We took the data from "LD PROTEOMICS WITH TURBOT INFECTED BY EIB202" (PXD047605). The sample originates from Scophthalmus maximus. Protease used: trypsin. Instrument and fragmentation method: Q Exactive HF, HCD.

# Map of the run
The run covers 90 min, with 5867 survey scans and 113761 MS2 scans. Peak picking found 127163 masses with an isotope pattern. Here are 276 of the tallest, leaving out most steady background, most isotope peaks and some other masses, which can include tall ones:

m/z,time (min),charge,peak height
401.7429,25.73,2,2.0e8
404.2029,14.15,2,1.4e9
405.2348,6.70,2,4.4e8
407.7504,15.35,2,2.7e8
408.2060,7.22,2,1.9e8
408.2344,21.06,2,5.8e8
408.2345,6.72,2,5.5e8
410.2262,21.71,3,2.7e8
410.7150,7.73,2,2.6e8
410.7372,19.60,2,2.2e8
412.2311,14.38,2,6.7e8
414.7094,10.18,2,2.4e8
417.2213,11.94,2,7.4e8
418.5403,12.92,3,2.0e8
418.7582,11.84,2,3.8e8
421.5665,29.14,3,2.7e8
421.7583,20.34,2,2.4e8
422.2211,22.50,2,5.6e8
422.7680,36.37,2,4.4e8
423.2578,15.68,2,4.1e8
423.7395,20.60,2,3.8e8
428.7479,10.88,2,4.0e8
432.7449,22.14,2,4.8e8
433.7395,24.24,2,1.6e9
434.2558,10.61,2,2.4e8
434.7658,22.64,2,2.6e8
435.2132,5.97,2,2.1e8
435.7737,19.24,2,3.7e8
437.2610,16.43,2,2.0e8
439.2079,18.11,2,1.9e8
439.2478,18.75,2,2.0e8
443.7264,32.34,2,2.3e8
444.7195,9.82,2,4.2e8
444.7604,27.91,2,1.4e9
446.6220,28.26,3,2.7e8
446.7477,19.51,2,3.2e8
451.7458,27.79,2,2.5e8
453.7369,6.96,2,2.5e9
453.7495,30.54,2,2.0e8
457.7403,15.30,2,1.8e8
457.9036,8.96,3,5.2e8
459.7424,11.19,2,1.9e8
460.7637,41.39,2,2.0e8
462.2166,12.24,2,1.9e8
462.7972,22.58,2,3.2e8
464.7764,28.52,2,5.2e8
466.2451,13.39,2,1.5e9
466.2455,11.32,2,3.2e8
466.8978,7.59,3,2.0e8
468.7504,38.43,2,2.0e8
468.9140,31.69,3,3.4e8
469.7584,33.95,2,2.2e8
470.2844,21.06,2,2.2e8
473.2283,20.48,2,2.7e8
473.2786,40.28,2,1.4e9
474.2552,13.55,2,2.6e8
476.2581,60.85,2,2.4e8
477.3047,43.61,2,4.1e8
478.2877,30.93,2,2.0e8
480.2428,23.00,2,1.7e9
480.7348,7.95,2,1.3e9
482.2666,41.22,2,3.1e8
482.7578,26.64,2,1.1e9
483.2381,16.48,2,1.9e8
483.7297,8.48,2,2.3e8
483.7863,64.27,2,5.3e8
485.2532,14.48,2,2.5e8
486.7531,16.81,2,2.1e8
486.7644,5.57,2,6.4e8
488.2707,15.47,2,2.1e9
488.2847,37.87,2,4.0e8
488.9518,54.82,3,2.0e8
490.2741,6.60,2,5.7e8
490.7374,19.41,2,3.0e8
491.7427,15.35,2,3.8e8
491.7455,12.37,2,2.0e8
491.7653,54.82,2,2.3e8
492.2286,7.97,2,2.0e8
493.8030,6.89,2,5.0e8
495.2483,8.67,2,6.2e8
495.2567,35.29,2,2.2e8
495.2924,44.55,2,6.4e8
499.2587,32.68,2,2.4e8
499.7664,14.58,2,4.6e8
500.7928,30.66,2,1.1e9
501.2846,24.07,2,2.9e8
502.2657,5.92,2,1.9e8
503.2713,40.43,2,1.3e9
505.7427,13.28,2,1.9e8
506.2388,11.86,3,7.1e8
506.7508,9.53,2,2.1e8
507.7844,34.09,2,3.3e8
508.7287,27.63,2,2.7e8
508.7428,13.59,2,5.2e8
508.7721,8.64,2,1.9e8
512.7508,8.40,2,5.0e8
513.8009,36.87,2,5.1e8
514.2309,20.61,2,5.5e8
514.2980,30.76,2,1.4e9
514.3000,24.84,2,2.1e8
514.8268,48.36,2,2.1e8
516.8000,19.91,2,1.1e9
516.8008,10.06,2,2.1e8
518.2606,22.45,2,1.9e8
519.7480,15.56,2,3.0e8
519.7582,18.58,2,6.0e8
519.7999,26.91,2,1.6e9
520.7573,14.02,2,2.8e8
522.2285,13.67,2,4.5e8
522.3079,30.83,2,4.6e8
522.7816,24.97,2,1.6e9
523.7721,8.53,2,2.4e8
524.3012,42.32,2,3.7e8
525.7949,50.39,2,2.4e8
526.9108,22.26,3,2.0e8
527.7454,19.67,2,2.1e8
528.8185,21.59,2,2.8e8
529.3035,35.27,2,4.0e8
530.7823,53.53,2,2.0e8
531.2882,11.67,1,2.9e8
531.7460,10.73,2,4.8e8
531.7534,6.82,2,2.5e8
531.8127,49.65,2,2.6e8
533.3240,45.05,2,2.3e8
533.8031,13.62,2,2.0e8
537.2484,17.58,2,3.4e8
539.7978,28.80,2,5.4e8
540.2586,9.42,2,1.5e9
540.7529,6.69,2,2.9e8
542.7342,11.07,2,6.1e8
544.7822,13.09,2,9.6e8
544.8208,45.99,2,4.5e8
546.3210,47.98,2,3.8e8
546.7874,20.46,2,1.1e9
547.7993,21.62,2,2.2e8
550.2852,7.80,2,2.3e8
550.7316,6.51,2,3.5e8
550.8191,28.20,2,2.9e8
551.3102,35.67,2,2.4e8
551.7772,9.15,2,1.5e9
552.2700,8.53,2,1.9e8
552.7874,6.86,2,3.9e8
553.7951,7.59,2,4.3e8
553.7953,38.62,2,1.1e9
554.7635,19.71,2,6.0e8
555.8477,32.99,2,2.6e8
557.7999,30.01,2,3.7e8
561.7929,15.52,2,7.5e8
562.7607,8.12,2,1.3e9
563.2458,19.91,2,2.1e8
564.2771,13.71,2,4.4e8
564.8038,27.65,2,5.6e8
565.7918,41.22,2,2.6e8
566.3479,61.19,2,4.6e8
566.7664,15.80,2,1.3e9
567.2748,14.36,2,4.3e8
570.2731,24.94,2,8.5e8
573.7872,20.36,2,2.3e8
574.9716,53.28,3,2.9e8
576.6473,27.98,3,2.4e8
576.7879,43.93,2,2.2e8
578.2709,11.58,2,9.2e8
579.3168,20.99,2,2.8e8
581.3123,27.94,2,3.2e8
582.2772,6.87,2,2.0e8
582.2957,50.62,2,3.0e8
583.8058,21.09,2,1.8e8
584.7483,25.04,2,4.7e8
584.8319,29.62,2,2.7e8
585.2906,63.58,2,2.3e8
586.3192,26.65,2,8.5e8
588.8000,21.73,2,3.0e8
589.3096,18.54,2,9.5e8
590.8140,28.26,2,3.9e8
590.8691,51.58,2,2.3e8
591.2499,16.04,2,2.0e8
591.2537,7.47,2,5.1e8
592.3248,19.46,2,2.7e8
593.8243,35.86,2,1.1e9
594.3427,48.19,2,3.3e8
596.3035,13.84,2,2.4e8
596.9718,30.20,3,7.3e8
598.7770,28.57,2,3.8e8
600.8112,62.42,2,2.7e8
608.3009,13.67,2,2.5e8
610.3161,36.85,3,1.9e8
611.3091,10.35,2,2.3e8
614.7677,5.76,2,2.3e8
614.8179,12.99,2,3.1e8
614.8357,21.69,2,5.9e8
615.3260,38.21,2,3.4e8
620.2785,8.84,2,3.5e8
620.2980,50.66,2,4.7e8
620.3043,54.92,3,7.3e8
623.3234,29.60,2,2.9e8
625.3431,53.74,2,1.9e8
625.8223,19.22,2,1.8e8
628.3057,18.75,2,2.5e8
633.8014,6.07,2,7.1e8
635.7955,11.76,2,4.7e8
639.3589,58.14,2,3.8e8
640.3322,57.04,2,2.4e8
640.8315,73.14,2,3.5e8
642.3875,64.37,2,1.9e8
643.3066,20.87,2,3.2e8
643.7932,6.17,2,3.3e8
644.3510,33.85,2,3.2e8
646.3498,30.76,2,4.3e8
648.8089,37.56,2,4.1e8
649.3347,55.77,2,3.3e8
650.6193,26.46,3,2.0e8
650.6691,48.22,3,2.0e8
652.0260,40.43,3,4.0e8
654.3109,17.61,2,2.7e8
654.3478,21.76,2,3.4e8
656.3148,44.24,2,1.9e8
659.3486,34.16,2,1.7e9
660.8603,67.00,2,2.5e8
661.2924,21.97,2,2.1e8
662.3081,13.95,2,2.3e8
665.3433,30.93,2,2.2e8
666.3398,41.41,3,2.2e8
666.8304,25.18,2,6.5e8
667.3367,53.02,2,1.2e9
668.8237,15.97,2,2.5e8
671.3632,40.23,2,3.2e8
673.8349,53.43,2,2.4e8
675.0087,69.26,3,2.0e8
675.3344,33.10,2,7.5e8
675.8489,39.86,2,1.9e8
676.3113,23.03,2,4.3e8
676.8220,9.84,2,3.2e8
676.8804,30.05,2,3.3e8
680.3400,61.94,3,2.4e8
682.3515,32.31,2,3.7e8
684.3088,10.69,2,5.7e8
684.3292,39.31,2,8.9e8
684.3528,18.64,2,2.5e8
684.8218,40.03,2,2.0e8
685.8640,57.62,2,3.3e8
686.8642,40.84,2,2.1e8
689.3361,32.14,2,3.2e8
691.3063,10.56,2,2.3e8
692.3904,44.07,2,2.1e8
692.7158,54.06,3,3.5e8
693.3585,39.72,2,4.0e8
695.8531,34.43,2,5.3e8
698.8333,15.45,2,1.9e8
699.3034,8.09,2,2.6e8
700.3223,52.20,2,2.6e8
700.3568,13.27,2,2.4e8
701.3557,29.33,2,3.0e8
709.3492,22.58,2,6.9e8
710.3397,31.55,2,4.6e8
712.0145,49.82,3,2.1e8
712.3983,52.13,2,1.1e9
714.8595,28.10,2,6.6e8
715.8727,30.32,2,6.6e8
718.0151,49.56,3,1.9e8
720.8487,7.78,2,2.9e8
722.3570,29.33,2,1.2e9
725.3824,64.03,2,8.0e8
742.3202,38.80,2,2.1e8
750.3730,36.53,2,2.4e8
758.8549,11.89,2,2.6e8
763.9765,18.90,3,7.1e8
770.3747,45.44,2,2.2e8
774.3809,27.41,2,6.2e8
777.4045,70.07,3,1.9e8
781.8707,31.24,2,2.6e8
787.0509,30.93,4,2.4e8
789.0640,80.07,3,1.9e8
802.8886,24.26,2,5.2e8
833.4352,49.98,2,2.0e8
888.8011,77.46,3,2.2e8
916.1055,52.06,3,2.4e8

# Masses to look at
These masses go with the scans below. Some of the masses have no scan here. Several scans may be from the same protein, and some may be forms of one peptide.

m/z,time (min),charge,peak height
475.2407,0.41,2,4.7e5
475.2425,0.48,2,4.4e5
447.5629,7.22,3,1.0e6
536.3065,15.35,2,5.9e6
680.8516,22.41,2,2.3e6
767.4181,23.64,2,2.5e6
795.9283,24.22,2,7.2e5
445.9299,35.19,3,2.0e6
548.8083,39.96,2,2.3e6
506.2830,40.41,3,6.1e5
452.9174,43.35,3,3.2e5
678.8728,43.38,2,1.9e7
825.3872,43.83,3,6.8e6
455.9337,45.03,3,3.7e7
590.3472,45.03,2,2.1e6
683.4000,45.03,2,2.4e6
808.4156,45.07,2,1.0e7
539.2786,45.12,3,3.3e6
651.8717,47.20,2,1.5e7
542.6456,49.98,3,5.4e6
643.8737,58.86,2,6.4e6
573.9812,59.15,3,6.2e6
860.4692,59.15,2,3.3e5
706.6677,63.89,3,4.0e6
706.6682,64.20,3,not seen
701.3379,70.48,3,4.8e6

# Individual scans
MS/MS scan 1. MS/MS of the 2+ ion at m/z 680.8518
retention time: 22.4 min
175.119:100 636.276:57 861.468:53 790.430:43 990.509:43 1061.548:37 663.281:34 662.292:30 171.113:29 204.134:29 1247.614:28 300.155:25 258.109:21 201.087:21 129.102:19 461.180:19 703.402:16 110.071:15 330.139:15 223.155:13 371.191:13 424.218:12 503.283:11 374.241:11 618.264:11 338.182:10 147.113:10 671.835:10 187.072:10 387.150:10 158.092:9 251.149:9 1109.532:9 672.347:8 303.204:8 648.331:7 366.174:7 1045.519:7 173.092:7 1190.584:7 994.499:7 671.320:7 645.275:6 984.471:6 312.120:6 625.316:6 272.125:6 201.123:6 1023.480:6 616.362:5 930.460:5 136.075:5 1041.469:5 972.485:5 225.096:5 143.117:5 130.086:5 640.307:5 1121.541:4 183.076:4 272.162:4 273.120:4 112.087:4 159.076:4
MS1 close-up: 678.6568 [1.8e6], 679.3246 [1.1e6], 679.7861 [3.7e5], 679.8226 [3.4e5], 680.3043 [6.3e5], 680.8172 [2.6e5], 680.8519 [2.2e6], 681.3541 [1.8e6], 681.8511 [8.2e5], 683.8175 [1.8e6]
Sequence: IGEAEASSIEAVGK, 0.99
Protein: a variant or close relative of Flotillin (FLOT2, A0A8D3DN53)
Identified fragments: y1 +K (147.113); y2 +G (204.134); y3 +V (303.204); y4 +A (374.241); y5 +E (503.283); y6 +I (616.362); y7 +S (703.402); y8 +S (790.430); y9 +A (861.468); y10 +E (990.509); y11 +A (1061.548); y12 +E (1190.584); y13 +G (1247.614); b2 +IG (171.113); b3 +E (300.155); b4 +A (371.191); y1-H2O (129.102); y1-NH3 (130.086); a2 (143.117); a3 (272.162); internal AS (159.076); internal EA-CO (173.092); internal EA-H2O (183.076); internal GE (187.072); internal EA (201.087); internal SI (201.123); internal GEA (258.109); internal AEA (272.125); internal GEAE (387.150)

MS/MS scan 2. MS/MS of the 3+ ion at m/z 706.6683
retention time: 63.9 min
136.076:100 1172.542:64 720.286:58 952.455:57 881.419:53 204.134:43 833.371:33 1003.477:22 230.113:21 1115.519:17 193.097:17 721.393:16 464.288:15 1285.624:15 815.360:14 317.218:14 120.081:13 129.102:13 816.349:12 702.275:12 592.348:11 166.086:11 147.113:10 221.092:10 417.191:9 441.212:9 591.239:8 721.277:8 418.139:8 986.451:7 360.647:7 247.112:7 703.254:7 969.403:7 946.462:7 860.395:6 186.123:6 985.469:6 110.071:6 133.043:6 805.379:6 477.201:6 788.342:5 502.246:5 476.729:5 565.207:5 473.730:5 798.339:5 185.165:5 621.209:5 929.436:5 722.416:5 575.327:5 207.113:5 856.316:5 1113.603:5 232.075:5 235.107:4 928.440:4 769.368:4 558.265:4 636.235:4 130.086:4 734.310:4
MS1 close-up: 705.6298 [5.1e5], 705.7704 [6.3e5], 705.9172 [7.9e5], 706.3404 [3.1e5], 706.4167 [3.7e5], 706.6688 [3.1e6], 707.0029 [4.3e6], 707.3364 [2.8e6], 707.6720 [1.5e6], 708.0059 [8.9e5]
Sequence: VM[Oxidation]TENELLGYAC[Carbamidomethyl]EQFLGK, 0.99
Protein: Flotillin (FLOT2, A0A8D3DN53)
Identified fragments: y1 +K (147.113); y2 +G (204.134); y3 +L (317.218); y4 +F (464.288); y5 +Q (592.348); y6 +E (721.393); y7 +C[Carbamidomethyl] (881.419); y7²⁺ (441.212); y8 +A (952.455); y8²⁺ (476.729); y9 +Y (1115.519); y9²⁺ (558.265); y10 +G (1172.542); y11 +L (1285.624); b2 +VM[Oxidation] (247.112); b4 +TE (477.201); b5 +N (591.239); b6 +E (720.286); b7 +L (833.371); b8 +L (946.462); b9 +G (1003.477); y1-H2O (129.102); y1-NH3 (130.086); y2-H2O (186.123); b6-H2O (702.275); b6-NH3 (703.254); b7-CH4SO (769.368); b7-H2O (815.360); b7-NH3 (816.349); b8-H2O (928.440); b8-NH3 (929.436); b9-H2O (985.469); b9-NH3 (986.451); a7 (805.379); internal GY-CO (193.097); internal YA-CO (207.113); internal GY (221.092); internal AC[Carbamidomethyl] (232.075); internal YA (235.107); internal C[Carbamidomethyl]EQ (418.139); internal C[Carbamidomethyl]EQF (565.207); imm(F) (120.081); imm(C(cam)) (133.043); imm(Y) (136.076)

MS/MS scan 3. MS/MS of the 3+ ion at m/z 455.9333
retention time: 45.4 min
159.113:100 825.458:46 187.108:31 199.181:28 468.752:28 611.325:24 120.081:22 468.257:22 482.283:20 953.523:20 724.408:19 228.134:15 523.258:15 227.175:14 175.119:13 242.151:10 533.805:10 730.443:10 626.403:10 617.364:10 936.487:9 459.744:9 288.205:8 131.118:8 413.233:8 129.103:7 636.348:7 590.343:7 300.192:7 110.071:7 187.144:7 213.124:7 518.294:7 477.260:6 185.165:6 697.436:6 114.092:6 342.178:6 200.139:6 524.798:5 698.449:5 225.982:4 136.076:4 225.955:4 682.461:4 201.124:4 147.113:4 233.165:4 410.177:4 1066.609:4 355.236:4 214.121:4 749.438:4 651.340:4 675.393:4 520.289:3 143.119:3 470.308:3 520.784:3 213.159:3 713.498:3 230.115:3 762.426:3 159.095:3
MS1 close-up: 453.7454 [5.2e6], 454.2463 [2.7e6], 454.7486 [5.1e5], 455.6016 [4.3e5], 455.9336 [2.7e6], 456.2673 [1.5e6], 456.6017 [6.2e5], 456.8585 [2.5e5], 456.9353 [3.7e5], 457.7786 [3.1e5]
Sequence: SVILQTLEGHLR, 0.99
Protein: Flotillin (FLOT2, A0A8D3DN53)
Identified fragments: y1 +R (175.119); y2 +L (288.205); y4 +GH (482.283); y5 +E (611.325); y6 +L (724.408); y7 +T (825.458); y7²⁺ (413.233); y8 +Q (953.523); y8²⁺ (477.260); y9 +L (1066.609); y9²⁺ (533.805); y10²⁺ +I (590.343); b2 +SV (187.108); b3 +I (300.192); y8-NH3 (936.487); y8-H2O²⁺ (468.257); y8-NH3²⁺ (468.752); y9-H2O²⁺ (524.798); a2 (159.113); internal VI-CO (185.165); internal IL-CO (199.181); internal VI (213.159); internal IL (227.175); internal QT (230.115); internal LQ (242.151); internal ILQ (355.236); imm(H) (110.071)

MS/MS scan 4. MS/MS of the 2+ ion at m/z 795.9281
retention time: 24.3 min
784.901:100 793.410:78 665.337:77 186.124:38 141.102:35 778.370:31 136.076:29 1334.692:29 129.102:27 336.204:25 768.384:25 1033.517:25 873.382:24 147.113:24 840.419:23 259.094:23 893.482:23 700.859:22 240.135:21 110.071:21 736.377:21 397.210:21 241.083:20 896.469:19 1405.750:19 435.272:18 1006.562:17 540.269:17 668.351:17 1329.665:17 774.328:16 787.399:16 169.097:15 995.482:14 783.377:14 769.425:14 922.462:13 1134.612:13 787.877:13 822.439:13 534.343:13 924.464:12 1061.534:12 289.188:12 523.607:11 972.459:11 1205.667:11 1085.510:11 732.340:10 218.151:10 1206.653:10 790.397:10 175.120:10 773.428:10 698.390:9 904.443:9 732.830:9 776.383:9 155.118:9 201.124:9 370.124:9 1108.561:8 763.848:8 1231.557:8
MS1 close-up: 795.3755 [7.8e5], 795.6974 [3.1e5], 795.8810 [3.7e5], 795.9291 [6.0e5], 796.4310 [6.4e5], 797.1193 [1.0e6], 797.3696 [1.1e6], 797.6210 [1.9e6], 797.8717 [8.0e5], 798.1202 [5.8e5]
Sequence: [Carbamidomethyl]-KAEAQLAYELQAAK, 0.55; else K[Carbamidomethyl]AEAQLAYELQAAK, 0.30
These differ only in where the modification sits.
Protein: Flotillin (FLOT2, A0A8D3DN53)
Identified fragments (first sequence): y1 +K (147.113); y2 +A (218.151); y3 +A (289.188); y7 (822.439); y8 +A (893.482); y9 +L (1006.562); y10 +Q (1134.612); y11 +A (1205.667); y12 +E (1334.692); y13 +A (1405.750); b1 +[Carbamidomethyl]-K (186.124); b6 (698.390); b7 +A (769.425); b9 +YE (1061.534); y1-H2O (129.102); y2-NH3 (201.124); b2-NH3 (240.135); precursor-NH3²⁺ (787.399); imm(Y) (136.076)

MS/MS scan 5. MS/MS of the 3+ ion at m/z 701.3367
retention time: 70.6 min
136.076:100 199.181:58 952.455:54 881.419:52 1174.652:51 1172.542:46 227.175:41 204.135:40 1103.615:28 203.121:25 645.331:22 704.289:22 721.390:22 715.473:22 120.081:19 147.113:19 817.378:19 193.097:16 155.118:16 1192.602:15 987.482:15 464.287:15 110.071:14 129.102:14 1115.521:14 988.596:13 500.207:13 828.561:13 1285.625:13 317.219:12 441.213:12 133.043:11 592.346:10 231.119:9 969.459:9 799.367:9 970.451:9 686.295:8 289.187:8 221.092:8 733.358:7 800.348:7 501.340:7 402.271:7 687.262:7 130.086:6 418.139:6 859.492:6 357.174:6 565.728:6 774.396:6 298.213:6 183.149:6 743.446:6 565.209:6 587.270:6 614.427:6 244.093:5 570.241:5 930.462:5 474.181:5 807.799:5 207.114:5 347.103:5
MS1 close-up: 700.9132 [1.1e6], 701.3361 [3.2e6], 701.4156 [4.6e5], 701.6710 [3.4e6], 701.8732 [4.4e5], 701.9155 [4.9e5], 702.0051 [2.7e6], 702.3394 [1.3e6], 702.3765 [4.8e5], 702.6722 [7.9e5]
Compared with scan 2, the neutral mass is about 15.99 Da lighter. Recurring here: scan 2's y5, y6, y7, y7²⁺, y8, y9, y10 and y11. Shifted by that mass: scan 2's b2 to 231.119, b6 to 704.289, b7 to 817.378, b8 to 930.462, b9 to 987.482.
Sequence: VMTENELLGYAC[Carbamidomethyl]EQFLGK, 0.99
Protein: Flotillin (FLOT2, A0A8D3DN53)
Identified fragments: y1 +K (147.113); y2 +G (204.135); y3 +L (317.219); y4 +F (464.287); y5 +Q (592.346); y6 +E (721.390); y7 +C[Carbamidomethyl] (881.419); y7²⁺ (441.213); y8 +A (952.455); y9 +Y (1115.521); y10 +G (1172.542); y11 +L (1285.625); b2 +VM (231.119); b6 (704.289); b7 +L (817.378); b8 +L (930.462); b9 +G (987.482); y1-H2O (129.102); y1-NH3 (130.086); b6-NH3 (687.262); b7-H2O (799.367); b7-NH3 (800.348); b9-NH3 (970.451); a2 (203.121); internal GY-CO (193.097); internal GY (221.092); internal EN (244.093); internal C[Carbamidomethyl]EQ (418.139); internal TENE (474.181); internal C[Carbamidomethyl]EQF (565.209); imm(F) (120.081); imm(C(cam)) (133.043); imm(Y) (136.076)
Probably mixed in: LLADC[Carbamidomethyl]LTIVIAAK (2+), giving b2 (227.175); y3 (289.187); b3 (298.213); y4 (402.271); y5 (501.340); y6 (614.427); y7 (715.473); y8 (828.561); y10 (1103.615); y11 (1174.652)

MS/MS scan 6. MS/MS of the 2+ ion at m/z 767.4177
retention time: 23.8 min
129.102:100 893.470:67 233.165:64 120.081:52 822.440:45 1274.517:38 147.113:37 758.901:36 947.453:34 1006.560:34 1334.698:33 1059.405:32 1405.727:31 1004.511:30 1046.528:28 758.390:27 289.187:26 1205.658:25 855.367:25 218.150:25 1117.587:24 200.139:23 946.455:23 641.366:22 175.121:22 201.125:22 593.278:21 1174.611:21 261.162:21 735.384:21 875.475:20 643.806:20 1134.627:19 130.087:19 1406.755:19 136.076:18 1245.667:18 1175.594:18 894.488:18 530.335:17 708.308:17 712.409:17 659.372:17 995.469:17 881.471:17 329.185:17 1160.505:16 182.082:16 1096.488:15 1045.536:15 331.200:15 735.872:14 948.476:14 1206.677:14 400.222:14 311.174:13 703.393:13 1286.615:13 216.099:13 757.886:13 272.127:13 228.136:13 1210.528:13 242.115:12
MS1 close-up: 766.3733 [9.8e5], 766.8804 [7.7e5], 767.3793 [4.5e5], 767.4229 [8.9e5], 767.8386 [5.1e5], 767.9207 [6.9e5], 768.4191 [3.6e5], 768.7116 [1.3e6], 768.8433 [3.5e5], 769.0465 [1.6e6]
Sequence: KAEAQLAYELQAAK, 0.99
Protein: Flotillin (FLOT2, A0A8D3DN53)
Identified fragments: y1 +K (147.113); y2 +A (218.150); y3 +A (289.187); y5 +LQ (530.335); y6 +E (659.372); y7 +Y (822.440); y8 +A (893.470); y9 +L (1006.560); y10 +Q (1134.627); y11 +A (1205.658); y12 +E (1334.698); y13 +A (1405.727); b2 +KA (200.139); b3 +E (329.185); b4 +A (400.222); b6 +QL (641.366); b7 +A (712.409); b8 +Y (875.475); b9 +E (1004.511); b10 +L (1117.587); b11 +Q (1245.667); y1-H2O (129.102); y1-NH3 (130.087); y2-NH3 (201.125); b3-H2O (311.174); precursor-NH3²⁺ (758.901); internal AEA (272.127); imm(Y) (136.076)

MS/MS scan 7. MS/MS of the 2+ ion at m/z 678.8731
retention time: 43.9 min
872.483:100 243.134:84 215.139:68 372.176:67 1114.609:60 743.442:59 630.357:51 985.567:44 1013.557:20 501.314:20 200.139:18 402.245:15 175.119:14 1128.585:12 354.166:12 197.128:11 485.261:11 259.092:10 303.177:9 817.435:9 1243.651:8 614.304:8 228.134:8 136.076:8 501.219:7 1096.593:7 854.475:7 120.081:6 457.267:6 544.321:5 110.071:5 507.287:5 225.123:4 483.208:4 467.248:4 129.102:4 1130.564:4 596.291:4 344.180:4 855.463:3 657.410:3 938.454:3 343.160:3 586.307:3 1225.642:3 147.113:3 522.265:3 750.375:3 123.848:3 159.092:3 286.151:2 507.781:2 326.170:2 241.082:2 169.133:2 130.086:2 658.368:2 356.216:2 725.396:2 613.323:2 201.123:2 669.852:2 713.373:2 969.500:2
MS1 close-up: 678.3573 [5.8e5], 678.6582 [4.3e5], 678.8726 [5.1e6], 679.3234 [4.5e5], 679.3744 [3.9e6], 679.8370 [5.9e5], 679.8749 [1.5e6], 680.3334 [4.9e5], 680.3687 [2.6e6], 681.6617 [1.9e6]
Sequence: LEEIEIEVVQR, 0.99
Protein: Flotillin (FLOT2, A0A8D3DN53)
Identified fragments: y1 +R (175.119); y2 +Q (303.177); y3 +V (402.245); y4 +V (501.314); y5 +E (630.357); y6 +I (743.442); y7 +E (872.483); y8 +I (985.567); y9 +E (1114.609); y10 +E (1243.651); b2 +LE (243.134); b3 +E (372.176); b4 +I (485.261); b5 +E (614.304); y2-NH3 (286.151); y7-H2O (854.475); y7-NH3 (855.463); y9-H2O (1096.593); y10-H2O (1225.642); b2-H2O (225.123); b3-H2O (354.166); b4-H2O (467.248); b5-H2O (596.291); a2 (215.139); a3 (344.180); a4 (457.267); a5 (586.307); internal VQ-CO (200.139); internal VQ (228.134); internal EE-H2O (241.082); internal EE (259.092); internal IEI (356.216); internal EEIE (501.219)

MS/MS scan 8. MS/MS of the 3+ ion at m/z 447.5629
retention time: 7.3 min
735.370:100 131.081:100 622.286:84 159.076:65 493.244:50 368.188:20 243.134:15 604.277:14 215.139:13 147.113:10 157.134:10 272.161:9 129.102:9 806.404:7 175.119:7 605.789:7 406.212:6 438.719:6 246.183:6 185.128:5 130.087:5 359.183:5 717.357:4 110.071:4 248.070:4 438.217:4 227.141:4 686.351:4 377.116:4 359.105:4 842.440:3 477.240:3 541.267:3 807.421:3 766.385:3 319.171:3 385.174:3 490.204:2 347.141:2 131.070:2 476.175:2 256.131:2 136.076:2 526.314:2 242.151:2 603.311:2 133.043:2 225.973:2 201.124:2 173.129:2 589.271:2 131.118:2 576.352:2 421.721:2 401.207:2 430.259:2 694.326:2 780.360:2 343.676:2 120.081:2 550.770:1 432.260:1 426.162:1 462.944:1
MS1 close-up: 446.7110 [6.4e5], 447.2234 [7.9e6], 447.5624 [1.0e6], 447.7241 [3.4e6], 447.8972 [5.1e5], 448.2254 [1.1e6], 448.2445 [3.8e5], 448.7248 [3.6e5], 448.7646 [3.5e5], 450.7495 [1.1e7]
Sequence: IQEQGVC[Carbamidomethyl]HTLR, 0.30; else another sequence or form, 0.70
Protein: Zinc finger protein ZPR1 (F2P81_013323, A0A6A4SSH8), if the peptide is right
Identified fragments: y1 +R (175.119); y4 +HTL (526.314); y5 +C[Carbamidomethyl] (686.351); y5²⁺ (343.676); y7 +GV (842.440); y7²⁺ (421.721); b2 +IQ (242.151); y8-NH3²⁺ (477.240); y9-H2O²⁺ (541.267); y10-NH3²⁺ (605.789); imm(H) (110.071); imm(C(cam)) (133.043)

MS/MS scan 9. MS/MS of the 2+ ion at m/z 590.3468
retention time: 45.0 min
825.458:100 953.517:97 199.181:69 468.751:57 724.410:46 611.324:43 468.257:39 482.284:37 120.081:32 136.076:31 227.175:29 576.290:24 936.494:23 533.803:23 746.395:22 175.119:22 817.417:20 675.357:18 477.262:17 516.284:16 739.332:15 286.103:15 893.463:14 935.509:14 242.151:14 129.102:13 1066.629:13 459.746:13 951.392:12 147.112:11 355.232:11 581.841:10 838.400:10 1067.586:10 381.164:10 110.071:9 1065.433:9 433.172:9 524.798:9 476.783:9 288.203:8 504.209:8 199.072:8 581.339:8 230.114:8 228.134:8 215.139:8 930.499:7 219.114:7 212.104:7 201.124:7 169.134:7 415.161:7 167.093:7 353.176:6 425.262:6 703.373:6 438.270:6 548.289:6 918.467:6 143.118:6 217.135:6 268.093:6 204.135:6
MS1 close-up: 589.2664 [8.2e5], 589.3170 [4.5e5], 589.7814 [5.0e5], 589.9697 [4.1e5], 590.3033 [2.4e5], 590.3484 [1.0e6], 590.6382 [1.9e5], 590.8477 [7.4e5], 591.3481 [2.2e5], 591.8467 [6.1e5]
Compared with scan 3, this peptide measures about 186.10 Da lighter. The two peak together, so the shorter may have broken off the longer in the ion source. Recurring here: scan 3's y2, y4, y5, y6, y7, y8, y8²⁺ and y9²⁺.
Sequence: ILQTLEGHLR, 0.99
Protein: Flotillin (FLOT2, A0A8D3DN53)
Identified fragments: y1 +R (175.119); y2 +L (288.203); y3 +H (425.262); y4 +G (482.284); y5 +E (611.324); y6 +L (724.410); y7 +T (825.458); y8 +Q (953.517); y8²⁺ (477.262); y9²⁺ +L (533.803); b2 +IL (227.175); b3 +Q (355.232); y8-H2O (935.509); y8-NH3 (936.494); y8-H2O²⁺ (468.257); y8-NH3²⁺ (468.751); y9-H2O²⁺ (524.798); b4-H2O (438.270); a2 (199.181); precursor-H2O²⁺ (581.339); internal QT-H2O (212.104); internal TL (215.139); internal QT (230.114); internal LQ (242.151); imm(H) (110.071); precursor-H2O²⁺ 13C (581.841)

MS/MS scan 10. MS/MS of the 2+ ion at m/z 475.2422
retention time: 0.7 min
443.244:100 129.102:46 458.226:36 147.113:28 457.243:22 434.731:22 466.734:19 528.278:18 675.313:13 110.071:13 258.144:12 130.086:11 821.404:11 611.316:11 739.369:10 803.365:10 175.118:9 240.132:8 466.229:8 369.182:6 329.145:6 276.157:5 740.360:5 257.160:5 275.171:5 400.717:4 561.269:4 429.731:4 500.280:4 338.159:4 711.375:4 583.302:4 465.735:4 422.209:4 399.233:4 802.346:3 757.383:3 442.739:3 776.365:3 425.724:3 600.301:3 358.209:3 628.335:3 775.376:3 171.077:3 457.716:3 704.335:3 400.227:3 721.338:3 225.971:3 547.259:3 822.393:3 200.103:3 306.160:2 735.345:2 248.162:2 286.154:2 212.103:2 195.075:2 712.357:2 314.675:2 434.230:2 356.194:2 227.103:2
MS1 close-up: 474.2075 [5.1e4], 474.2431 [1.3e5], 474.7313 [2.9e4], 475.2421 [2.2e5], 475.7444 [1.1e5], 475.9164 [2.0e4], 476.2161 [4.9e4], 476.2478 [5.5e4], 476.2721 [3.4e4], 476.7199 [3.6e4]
Sequence: RELEM[Oxidation]QK, 0.99
Protein: Flotillin (FLOT2, A0A8D3DN53)
Identified fragments: y1 +K (147.113); y2 +Q (275.171); y3 +M[Oxidation] (422.209); b2 +RE (286.154); b3 +L (399.233); b4 +E (528.278); b5 +M[Oxidation] (675.313); b5²⁺ (338.159); b6 +Q (803.365); y1-H2O (129.102); y1-NH3 (130.086); y2-H2O (257.160); y2-NH3 (258.144); y3-CH4SO (358.209); y6-H2O (775.376); b5-CH4SO (611.316); b6-CH4SO (739.369); a4 (500.280); precursor-CH4SO²⁺ (443.244); precursor-H2O²⁺ (466.229); precursor-NH3²⁺ (466.734)

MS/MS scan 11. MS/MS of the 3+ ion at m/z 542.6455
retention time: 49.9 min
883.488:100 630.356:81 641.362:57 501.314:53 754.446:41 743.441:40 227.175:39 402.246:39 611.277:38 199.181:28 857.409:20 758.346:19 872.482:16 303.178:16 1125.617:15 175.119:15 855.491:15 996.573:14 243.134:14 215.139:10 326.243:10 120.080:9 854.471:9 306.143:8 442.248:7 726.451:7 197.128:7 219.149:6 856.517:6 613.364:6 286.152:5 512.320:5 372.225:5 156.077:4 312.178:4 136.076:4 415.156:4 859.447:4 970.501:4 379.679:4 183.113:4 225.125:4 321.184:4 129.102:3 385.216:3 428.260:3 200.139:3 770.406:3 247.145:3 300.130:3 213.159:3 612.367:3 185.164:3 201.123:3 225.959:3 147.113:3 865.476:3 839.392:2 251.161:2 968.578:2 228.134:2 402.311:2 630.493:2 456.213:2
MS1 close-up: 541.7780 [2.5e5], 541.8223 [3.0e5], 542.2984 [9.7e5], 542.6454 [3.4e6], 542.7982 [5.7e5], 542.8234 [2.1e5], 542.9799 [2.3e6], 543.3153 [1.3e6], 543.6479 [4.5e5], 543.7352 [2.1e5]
Against scan 7, this peptide measures about 269.18 Da heavier. Shared peaks include scan 7's y1, y2, y3, y4, y5, y6 and y7. Shifted by that mass: scan 7's b2 to 512.320 (b4 here), b3 to 641.362 (b5 here), b4 to 754.446 (b6 here), b5 to 883.488 (b7 here).
Sequence: IRLEEIEIEVVQR, 0.99
Protein: Flotillin (FLOT2, A0A8D3DN53)
Identified fragments: y1 +R (175.119); y2 +Q (303.178); y3 +V (402.246); y4 +V (501.314); y4²⁺ (251.161); y5 +E (630.356); y6 +I (743.441); y6²⁺ (372.225); y7 +E (872.482); b4 (512.320); b5 +E (641.362); b5²⁺ (321.184); b6 +I (754.446); b7 +E (883.488); b7²⁺ (442.248); b8 +I (996.573); b9 +E (1125.617); y2-NH3 (286.152); y3-NH3 (385.216); y7-H2O (854.471); b5-H2O²⁺ (312.178); b7-H2O (865.476); a5 (613.364); a6 (726.451); a7 (855.491); a8 (968.578); internal VQ-CO (200.139); internal LE-CO (215.139); internal LE-H2O (225.125); internal VQ (228.134); internal LE (243.134)

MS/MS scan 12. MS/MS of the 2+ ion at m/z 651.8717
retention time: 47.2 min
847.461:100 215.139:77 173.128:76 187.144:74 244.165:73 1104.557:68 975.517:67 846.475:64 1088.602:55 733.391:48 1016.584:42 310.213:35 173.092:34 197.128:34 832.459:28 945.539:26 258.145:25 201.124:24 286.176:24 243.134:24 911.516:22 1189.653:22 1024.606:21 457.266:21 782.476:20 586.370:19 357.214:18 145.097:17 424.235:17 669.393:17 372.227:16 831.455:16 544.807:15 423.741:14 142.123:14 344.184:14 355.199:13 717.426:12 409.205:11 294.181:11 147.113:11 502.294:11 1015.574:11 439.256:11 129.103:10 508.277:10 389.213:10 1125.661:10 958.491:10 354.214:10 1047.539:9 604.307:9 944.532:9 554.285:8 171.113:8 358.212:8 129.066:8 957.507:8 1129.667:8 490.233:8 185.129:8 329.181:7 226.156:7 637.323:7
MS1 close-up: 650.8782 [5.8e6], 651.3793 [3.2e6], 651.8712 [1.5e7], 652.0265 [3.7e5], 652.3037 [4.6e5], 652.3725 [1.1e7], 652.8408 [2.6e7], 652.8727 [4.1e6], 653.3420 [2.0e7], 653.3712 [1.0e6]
Sequence: ITLEIM[Oxidation]TLQPK, 0.99
Protein: Flotillin (FLOT2, A0A8D3DN53)
Identified fragments: y1 +K (147.113); y2 +P (244.165); y3 +Q (372.227); y6 +M[Oxidation]TL (733.391); y7 +I (846.475); y7²⁺ (423.741); y8 +E (975.517); y9 +L (1088.602); y9²⁺ (544.807); y10 +T (1189.653); b2 +IT (215.139); b4 +LE (457.266); y1-H2O (129.103); y2-H2O (226.156); y3-H2O (354.214); y3-NH3 (355.199); y6-CH4SO (669.393); y7-CH4SO (782.476); y8-CH4SO (911.516); y8-H2O (957.507); y8-NH3 (958.491); y9-CH4SO (1024.606); b2-H2O (197.128); b3-H2O (310.213); b4-H2O (439.256); a2 (187.144); internal LE (243.134); internal TLE (344.184); internal M[Oxidation]TLQ (490.233)
Probably mixed in: SLGAEPLEVDFK (2+), giving b2 (201.124); b3 (258.145); y2 (294.181); b4 (329.181); y3 (409.205); y4 (508.277); y5 (637.323); y7 (847.461); y9 (1047.539); y10 (1104.557)

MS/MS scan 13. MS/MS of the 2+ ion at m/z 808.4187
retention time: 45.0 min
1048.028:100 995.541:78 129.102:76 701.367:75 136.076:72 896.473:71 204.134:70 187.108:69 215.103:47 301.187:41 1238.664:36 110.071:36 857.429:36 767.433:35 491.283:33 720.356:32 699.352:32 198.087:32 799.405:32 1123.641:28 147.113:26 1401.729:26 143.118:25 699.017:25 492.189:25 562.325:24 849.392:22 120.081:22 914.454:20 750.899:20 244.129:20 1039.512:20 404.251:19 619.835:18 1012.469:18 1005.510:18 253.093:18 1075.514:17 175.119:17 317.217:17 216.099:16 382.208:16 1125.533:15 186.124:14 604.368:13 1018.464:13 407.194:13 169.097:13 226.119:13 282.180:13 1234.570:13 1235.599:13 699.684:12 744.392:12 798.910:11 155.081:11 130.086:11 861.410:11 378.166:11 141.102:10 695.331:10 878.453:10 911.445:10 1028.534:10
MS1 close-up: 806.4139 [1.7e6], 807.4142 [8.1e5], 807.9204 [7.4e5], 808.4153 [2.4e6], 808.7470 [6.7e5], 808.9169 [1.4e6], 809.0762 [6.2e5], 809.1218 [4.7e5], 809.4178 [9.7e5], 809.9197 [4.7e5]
Sequence: DVYDKVEYLSSLGK, 0.99
Protein: Flotillin (FLOT2, A0A8D3DN53)
Identified fragments: y1 +K (147.113); y2 +G (204.134); y3 +L (317.217); y4 +S (404.251); y5 +S (491.283); y6 +L (604.368); y7 +Y (767.433); y8 +E (896.473); y9 +V (995.541); y10 +K (1123.641); y10²⁺ (562.325); y11 +D (1238.664); y11²⁺ (619.835); y12 +Y (1401.729); y12²⁺ (701.367); y13²⁺ +V (750.899); b2 +DV (215.103); b3 +Y (378.166); b6 +DKV (720.356); b7 +E (849.392); b8 +Y (1012.469); y1-H2O (129.102); y1-NH3 (130.086); y2-H2O (186.124); a2 (187.108); precursor-H2O²⁺ (799.405); internal DK (244.129); internal YDK (407.194); imm(Y) (136.076)

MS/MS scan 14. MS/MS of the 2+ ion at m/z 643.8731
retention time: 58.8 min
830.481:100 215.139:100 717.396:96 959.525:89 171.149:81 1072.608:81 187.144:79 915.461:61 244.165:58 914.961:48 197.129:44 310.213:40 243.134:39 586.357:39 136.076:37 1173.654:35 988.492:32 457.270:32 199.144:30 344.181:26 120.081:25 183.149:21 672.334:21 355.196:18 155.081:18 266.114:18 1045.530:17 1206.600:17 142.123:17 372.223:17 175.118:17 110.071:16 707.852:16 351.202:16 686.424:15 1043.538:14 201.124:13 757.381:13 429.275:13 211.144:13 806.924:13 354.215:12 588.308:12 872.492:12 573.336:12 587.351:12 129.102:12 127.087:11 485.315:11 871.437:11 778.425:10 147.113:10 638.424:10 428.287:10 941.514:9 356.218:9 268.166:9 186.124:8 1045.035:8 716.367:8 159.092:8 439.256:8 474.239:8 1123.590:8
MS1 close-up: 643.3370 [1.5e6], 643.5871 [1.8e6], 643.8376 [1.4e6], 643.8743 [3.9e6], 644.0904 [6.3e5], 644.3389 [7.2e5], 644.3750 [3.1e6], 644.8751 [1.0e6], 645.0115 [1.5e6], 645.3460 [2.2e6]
Relative to scan 12, the neutral mass is about 16.00 Da lighter. The peaks in common include scan 12's b2, b4, y1, y2 and y3. Moved by the same mass: that scan's y6 to 717.396, y7 to 830.481, y8 to 959.525, y9 to 1072.608, y10 to 1173.654.
Sequence: ITLEIMTLQPK, 0.99
Protein: Flotillin (FLOT2, A0A8D3DN53)
Identified fragments: y1 +K (147.113); y2 +P (244.165); y3 +Q (372.223); y5 +TL (586.357); y6 +M (717.396); y7 +I (830.481); y8 +E (959.525); y9 +L (1072.608); y10 +T (1173.654); b2 +IT (215.139); b4 +LE (457.270); y1-H2O (129.102); y3-H2O (354.215); y3-NH3 (355.196); y8-H2O (941.514); b2-H2O (197.129); b3-H2O (310.213); b4-H2O (439.256); a2 (187.144); internal LE (243.134); internal TLE (344.181); internal LEI (356.218); internal MTLQ (474.239)

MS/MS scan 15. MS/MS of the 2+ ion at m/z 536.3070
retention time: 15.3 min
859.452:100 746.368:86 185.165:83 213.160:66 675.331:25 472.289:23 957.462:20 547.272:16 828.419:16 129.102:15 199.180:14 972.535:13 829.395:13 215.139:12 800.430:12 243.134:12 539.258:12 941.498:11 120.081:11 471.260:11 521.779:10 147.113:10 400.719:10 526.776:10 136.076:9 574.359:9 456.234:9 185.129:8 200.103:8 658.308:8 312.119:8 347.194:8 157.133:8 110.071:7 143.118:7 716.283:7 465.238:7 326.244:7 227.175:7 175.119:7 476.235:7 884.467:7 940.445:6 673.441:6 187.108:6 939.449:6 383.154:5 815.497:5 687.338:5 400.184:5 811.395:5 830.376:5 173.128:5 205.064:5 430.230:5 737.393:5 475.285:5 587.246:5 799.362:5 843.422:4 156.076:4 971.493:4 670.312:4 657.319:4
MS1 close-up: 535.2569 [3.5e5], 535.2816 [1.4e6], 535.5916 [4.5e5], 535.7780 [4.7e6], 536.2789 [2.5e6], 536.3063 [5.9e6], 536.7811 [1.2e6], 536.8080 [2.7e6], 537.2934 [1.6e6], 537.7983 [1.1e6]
Sequence: VLIAQAEAEK, 0.99
Protein: a variant or close relative of Flotillin (FLOT2, A0A8D3DN53)
Identified fragments: y1 +K (147.113); y3 +AE (347.194); y4 +E (476.235); y5 +A (547.272); y6 +Q (675.331); y7 +A (746.368); y8 +I (859.452); y8²⁺ (430.230); y9 +L (972.535); b2 +VL (213.160); b3 +I (326.244); y1-H2O (129.102); y6-H2O (657.319); y6-NH3 (658.308); a2 (185.165); internal IA-CO (157.133); internal IA (185.129); internal LI-CO (199.180); internal AQ (200.103); internal LI (227.175); internal AQAE (400.184)

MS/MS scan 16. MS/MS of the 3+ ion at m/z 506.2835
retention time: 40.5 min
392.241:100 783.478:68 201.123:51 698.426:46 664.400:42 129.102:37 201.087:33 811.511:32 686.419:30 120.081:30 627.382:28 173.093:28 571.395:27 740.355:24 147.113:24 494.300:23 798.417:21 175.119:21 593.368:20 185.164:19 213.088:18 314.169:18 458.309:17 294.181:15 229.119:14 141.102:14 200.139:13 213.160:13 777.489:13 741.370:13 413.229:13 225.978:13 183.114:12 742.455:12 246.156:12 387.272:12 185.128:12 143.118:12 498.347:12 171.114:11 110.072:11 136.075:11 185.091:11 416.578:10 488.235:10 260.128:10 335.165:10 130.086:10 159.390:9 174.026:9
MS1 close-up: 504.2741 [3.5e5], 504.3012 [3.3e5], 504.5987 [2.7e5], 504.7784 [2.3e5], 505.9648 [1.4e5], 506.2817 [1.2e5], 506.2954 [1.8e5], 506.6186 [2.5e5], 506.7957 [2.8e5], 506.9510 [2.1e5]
Sequence: APQKDEALAVSLFK, 0.98
Protein: Zinc finger protein ZPR1 (F2P81_013323, A0A6A4SSH8)
Identified fragments: y1 +K (147.113); y2 +F (294.181); y4 +SL (494.300); y5 +V (593.368); y6 +A (664.400); y7 +L (777.489); b6²⁺ (335.165); b7 +A (740.355); y1-H2O (129.102); y1-NH3 (130.086); a2 (141.102); imm(F) (120.081)

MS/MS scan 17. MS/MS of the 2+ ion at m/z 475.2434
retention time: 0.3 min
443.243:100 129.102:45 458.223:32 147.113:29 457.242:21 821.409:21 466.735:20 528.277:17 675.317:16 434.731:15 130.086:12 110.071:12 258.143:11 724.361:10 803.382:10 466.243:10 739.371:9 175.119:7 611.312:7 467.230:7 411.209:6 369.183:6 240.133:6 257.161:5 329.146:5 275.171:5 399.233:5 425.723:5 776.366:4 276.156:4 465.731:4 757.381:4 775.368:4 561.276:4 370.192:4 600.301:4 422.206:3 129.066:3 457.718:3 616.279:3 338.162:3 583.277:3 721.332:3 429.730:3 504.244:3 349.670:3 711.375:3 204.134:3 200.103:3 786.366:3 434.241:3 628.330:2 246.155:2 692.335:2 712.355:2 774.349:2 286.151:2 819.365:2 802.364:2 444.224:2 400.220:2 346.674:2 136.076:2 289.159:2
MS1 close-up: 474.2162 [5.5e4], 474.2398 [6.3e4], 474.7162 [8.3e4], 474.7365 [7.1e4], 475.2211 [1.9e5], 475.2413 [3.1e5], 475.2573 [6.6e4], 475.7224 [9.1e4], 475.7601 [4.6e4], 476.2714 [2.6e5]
Same precursor as scan 10 and at about the same time. The peaks in common include that scan's b2, b3, b4, b5, b5²⁺, y1, y2 and y3.
Sequence: RELEM[Oxidation]QK, 0.98
Protein: Flotillin (FLOT2, A0A8D3DN53)
Identified fragments: y1 +K (147.113); y2 +Q (275.171); y3 +M[Oxidation] (422.206); b2 +RE (286.151); b3 +L (399.233); b4 +E (528.277); b5 +M[Oxidation] (675.317); b5²⁺ (338.162); y1-H2O (129.102); y1-NH3 (130.086); y2-H2O (257.161); y2-NH3 (258.143); y6-H2O (775.368); b5-CH4SO (611.312); b6-CH4SO (739.371); precursor-CH4SO²⁺ (443.243)

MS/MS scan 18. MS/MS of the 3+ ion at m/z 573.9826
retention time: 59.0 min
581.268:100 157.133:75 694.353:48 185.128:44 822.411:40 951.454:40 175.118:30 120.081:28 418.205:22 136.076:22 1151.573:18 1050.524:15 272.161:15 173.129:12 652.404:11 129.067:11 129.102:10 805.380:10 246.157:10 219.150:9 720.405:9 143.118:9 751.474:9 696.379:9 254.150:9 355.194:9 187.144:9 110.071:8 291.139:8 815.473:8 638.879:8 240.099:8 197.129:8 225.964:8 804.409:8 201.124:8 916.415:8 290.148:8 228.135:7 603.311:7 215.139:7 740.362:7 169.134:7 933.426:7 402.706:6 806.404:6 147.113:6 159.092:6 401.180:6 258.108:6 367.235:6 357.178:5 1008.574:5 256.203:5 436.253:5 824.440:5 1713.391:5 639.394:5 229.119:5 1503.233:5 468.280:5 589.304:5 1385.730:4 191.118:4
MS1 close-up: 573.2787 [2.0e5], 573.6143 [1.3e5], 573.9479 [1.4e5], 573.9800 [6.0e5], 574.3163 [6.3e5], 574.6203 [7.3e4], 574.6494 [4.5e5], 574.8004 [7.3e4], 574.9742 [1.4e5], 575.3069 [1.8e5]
Sequence: AILGTLTVEQIYQDR, 0.99
Protein: Flotillin (FLOT2, A0A8D3DN53)
Identified fragments: y1 +R (175.118); y2 +D (290.148); y3 +Q (418.205); y4 +Y (581.268); y4²⁺ (291.139); y5 +I (694.353); y6 +Q (822.411); y7 +E (951.454); y8 +V (1050.524); y9 +T (1151.573); b2 +AI (185.128); y3-NH3 (401.180); y6-H2O (804.409); y6-NH3 (805.380); y6-H2O²⁺ (402.706); b7-H2O (652.404); b8-H2O (751.474); b10-H2O (1008.574); a2 (157.133); internal TV-CO (173.129); internal TL-CO (187.144); internal TL-H2O (197.129); internal TV (201.124); internal TL (215.139); internal VE (229.119); internal EQ-H2O (240.099); internal LGT-H2O (254.150); internal EQ (258.108); internal LGT (272.161); internal VEQ (357.178); imm(Y) (136.076)

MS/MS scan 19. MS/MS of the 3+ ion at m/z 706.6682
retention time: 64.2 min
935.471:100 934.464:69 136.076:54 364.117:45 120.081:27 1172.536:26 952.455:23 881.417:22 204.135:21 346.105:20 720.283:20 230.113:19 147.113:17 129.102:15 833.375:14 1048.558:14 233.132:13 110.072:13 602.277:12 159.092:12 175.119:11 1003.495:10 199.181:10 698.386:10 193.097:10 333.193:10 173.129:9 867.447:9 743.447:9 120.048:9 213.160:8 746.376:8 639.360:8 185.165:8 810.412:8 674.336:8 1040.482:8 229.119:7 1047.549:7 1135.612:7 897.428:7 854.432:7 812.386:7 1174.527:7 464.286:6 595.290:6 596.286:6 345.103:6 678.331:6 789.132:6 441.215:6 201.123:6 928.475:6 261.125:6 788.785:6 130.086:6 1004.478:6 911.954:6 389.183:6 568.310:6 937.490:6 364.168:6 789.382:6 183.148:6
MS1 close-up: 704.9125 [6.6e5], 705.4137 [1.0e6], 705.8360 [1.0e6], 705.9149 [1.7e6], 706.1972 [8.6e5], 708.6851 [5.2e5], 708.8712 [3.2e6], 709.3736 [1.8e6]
The same precursor as scan 2 and at about the same time. Shared peaks include that scan's b9, y1, y2, y4, y7, y7²⁺, y8 and y10.
Sequence: VM[Oxidation]TENELLGYAC[Carbamidomethyl]EQFLGK, 0.99
Protein: Flotillin (FLOT2, A0A8D3DN53)
Identified fragments: y1 +K (147.113); y2 +G (204.135); y4 +FL (464.286); y7 +C[Carbamidomethyl]EQ (881.417); y7²⁺ (441.215); y8 +A (952.455); y10 +GY (1172.536); b6 (720.283); b7 +L (833.375); b9 +LG (1003.495); y1-H2O (129.102); y1-NH3 (130.086); y14-H2O²⁺ (812.386); imm(F) (120.081); imm(Y) (136.076)
Probably mixed in: DTM[Oxidation]IPLEFDWK (2+), giving y2 (333.193); b3 (364.117); y4 (595.290); y7 (934.464); y8 (1047.549)

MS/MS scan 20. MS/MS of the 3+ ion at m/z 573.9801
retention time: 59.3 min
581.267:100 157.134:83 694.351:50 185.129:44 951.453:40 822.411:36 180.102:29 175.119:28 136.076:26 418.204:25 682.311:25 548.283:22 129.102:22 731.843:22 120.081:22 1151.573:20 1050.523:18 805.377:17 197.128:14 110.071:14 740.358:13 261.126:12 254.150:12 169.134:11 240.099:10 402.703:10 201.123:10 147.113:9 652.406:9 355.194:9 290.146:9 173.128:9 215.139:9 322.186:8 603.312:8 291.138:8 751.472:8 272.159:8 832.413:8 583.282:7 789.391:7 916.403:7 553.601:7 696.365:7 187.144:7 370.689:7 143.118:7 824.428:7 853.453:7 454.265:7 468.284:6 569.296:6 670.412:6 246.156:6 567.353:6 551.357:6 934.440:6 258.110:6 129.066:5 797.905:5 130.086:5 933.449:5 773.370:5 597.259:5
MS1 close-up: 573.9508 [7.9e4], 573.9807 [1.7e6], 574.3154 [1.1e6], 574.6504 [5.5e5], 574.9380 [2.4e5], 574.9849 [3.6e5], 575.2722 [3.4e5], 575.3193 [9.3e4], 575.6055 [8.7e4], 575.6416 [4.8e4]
Same precursor as scan 18 and at about the same time. Recurring here: that scan's y3, y4, y4²⁺, y5, y6, y7, y8 and y9.
Sequence: AILGTLTVEQIYQDR, 0.99
Protein: Flotillin (FLOT2, A0A8D3DN53)
Identified fragments: y1 +R (175.119); y2 +D (290.146); y3 +Q (418.204); y4 +Y (581.267); y4²⁺ (291.138); y5 +I (694.351); y6 +Q (822.411); y7 +E (951.453); y8 +V (1050.523); y9 +T (1151.573); b2 +AI (185.129); b7 (670.412); y6-NH3 (805.377); y6-H2O²⁺ (402.703); y7-H2O (933.449); b6-H2O (551.357); b7-H2O (652.406); b8-H2O (751.472); a2 (157.134); internal TV-CO (173.128); internal TL-CO (187.144); internal TL-H2O (197.128); internal TV (201.123); internal TL (215.139); internal EQ-H2O (240.099); internal LGT-H2O (254.150); internal EQ (258.110); internal LGT (272.159); imm(Y) (136.076)

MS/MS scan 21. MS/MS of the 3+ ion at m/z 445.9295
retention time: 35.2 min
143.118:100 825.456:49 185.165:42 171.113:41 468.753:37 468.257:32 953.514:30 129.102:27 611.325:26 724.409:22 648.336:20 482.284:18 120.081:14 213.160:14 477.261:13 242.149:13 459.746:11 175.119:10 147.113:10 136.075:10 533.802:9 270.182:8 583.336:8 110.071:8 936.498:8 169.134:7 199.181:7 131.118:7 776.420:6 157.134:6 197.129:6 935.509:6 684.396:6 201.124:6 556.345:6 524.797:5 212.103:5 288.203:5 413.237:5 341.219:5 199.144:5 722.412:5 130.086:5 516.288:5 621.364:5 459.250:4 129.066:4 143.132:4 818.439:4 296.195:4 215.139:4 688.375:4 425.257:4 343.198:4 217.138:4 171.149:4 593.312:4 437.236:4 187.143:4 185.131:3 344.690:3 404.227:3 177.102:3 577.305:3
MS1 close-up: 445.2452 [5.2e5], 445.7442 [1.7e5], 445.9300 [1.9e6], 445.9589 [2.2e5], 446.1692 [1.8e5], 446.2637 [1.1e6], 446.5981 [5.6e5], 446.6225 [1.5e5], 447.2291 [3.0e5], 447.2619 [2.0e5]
Sequence: AVVIQTLEGHLR, 0.99
Protein: a variant or close relative of Flotillin (FLOT2, A0A8D3DN53)
Identified fragments: y1 +R (175.119); y2 +L (288.203); y3 +H (425.257); y4 +G (482.284); y5 +E (611.325); y6 +L (724.409); y7 +T (825.456); y7²⁺ (413.237); y8 +Q (953.514); y8²⁺ (477.261); y9²⁺ +I (533.802); y10²⁺ +V (583.336); b2 +AV (171.113); b3 +V (270.182); b10²⁺ (524.797); y5-H2O (593.312); y7-H2O²⁺ (404.227); y8-H2O (935.509); y8-NH3 (936.498); y8-H2O²⁺ (468.257); y8-NH3²⁺ (468.753); a2 (143.118); internal VV-CO (171.149); internal VI-CO (185.165); internal TL-CO (187.143); internal TL-H2O (197.129); internal VV (199.144); internal VI (213.160); internal TL (215.139); internal IQ (242.149); internal VIQ (341.219); internal IQT (343.198); imm(H) (110.071)

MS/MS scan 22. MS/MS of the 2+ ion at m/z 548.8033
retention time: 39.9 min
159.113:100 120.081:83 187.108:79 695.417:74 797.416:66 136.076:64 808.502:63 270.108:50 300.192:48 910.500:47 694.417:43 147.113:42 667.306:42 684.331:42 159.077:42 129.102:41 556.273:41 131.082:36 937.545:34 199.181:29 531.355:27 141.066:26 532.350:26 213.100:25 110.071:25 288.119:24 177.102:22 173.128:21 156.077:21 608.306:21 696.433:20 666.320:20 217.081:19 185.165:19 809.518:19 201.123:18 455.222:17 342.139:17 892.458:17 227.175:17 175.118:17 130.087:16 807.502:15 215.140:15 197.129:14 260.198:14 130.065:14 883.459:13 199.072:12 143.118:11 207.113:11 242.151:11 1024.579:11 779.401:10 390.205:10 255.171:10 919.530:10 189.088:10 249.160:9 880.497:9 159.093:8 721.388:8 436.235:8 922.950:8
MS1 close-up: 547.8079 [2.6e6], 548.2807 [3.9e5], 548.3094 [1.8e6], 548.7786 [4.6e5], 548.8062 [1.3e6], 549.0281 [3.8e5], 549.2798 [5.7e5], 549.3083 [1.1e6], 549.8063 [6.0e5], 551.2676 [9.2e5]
Relative to scan 3, this peptide measures about 269.19 Da lighter. The peaks in common include that scan's b2 and b3. Moved by the same mass: that scan's y4 to 213.100 (y2 here), y5 to 342.139 (y3 here), y6 to 455.222 (y4 here), y7 to 556.273 (y5 here), y8 to 684.331 (y6 here).
Sequence: SVILQTLEGH, 0.99
Protein: Flotillin (FLOT2, A0A8D3DN53)
Identified fragments: y1 +H (156.077); y2 +G (213.100); y3 +E (342.139); y4 +L (455.222); y5 +T (556.273); y6 +Q (684.331); y7 +L (797.416); y8 +I (910.500); b2 +SV (187.108); b3 +I (300.192); y6-H2O (666.320); y6-NH3 (667.306); y7-H2O (779.401); y7-H2O²⁺ (390.205); a2 (159.113); imm(H) (110.071)

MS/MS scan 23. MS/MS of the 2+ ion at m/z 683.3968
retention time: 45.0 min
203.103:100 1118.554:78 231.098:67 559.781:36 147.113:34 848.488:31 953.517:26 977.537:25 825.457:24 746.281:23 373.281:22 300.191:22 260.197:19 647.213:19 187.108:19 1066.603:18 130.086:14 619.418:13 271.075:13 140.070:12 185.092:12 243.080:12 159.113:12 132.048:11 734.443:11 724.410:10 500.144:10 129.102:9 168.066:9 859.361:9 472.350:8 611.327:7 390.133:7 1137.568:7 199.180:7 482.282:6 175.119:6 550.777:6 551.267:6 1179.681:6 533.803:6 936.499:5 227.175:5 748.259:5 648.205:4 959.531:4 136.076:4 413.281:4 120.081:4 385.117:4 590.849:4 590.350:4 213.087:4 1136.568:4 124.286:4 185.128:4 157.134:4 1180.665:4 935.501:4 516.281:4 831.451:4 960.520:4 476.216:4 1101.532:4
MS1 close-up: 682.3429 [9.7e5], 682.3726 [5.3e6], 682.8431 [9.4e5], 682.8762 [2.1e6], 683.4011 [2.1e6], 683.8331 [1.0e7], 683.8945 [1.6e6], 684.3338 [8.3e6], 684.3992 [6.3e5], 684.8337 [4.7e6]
The same neutral mass as scan 3, in a different charge state and at about the same time. Recurring here: scan 3's y4, y5, y6, y7, y8, y9, y9²⁺ and y10²⁺.
Sequence: SVILQTLEGHLR, 0.99
Protein: Flotillin (FLOT2, A0A8D3DN53)
Identified fragments: y1 +R (175.119); y4 +GHL (482.282); y5 +E (611.327); y6 +L (724.410); y7 +T (825.457); y8 +Q (953.517); y9 +L (1066.603); y9²⁺ (533.803); y10 +I (1179.681); y10²⁺ (590.350); b2 +SV (187.108); b3 +I (300.191); y8-H2O (935.501); a2 (159.113); y10²⁺ 13C (590.849)
Probably mixed in: TEC[Carbamidomethyl]ENDFVLIK (2+), giving y1 (147.113); b2 (231.098); y2 (260.197); y3 (373.281); y4 (472.350); y5 (619.418); y6 (734.443); y7 (848.488); y8 (977.537); y9 (1137.568)

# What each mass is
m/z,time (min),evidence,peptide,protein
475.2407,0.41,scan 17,RELEM[Oxidation]QK,FLOT2
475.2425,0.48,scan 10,RELEM[Oxidation]QK,FLOT2
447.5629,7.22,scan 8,IQEQGVC[Carbamidomethyl]HTLR (only a guess),"Zinc finger protein ZPR1 (A0A6A4SSH8), if the peptide is right"
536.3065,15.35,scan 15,VLIAQAEAEK,a variant or close relative of FLOT2
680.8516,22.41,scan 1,IGEAEASSIEAVGK,a variant or close relative of FLOT2
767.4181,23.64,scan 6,KAEAQLAYELQAAK,FLOT2
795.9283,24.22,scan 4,[Carbamidomethyl]-KAEAQLAYELQAAK (site uncertain),FLOT2
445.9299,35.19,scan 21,AVVIQTLEGHLR,a variant or close relative of FLOT2
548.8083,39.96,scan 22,SVILQTLEGH,FLOT2
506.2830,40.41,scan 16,APQKDEALAVSLFK,Zinc finger protein ZPR1 (A0A6A4SSH8)
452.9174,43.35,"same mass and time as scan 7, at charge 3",LEEIEIEVVQR,FLOT2
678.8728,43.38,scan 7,LEEIEIEVVQR,FLOT2
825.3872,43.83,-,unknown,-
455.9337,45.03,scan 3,SVILQTLEGHLR,FLOT2
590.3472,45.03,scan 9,ILQTLEGHLR,FLOT2
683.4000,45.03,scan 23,SVILQTLEGHLR,FLOT2
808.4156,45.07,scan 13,DVYDKVEYLSSLGK,FLOT2
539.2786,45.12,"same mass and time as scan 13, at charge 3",DVYDKVEYLSSLGK,FLOT2
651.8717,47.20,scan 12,ITLEIM[Oxidation]TLQPK,FLOT2
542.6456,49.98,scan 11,IRLEEIEIEVVQR,FLOT2
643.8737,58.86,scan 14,ITLEIMTLQPK,FLOT2
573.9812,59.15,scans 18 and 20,AILGTLTVEQIYQDR,FLOT2
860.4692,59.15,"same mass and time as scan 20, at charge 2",AILGTLTVEQIYQDR,FLOT2
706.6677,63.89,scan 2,VM[Oxidation]TENELLGYAC[Carbamidomethyl]EQFLGK,FLOT2
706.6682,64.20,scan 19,VM[Oxidation]TENELLGYAC[Carbamidomethyl]EQFLGK,FLOT2
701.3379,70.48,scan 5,VMTENELLGYAC[Carbamidomethyl]EQFLGK,FLOT2

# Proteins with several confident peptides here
- Scans 1, 2, 3, 4, 5, 6, 7, 9, 10, 11, 12, 13, 14, 15, 17, 18, 19, 20, 21, 22 and 23: 14 peptides of Flotillin (FLOT2, A0A8D3DN53) or of its close relatives.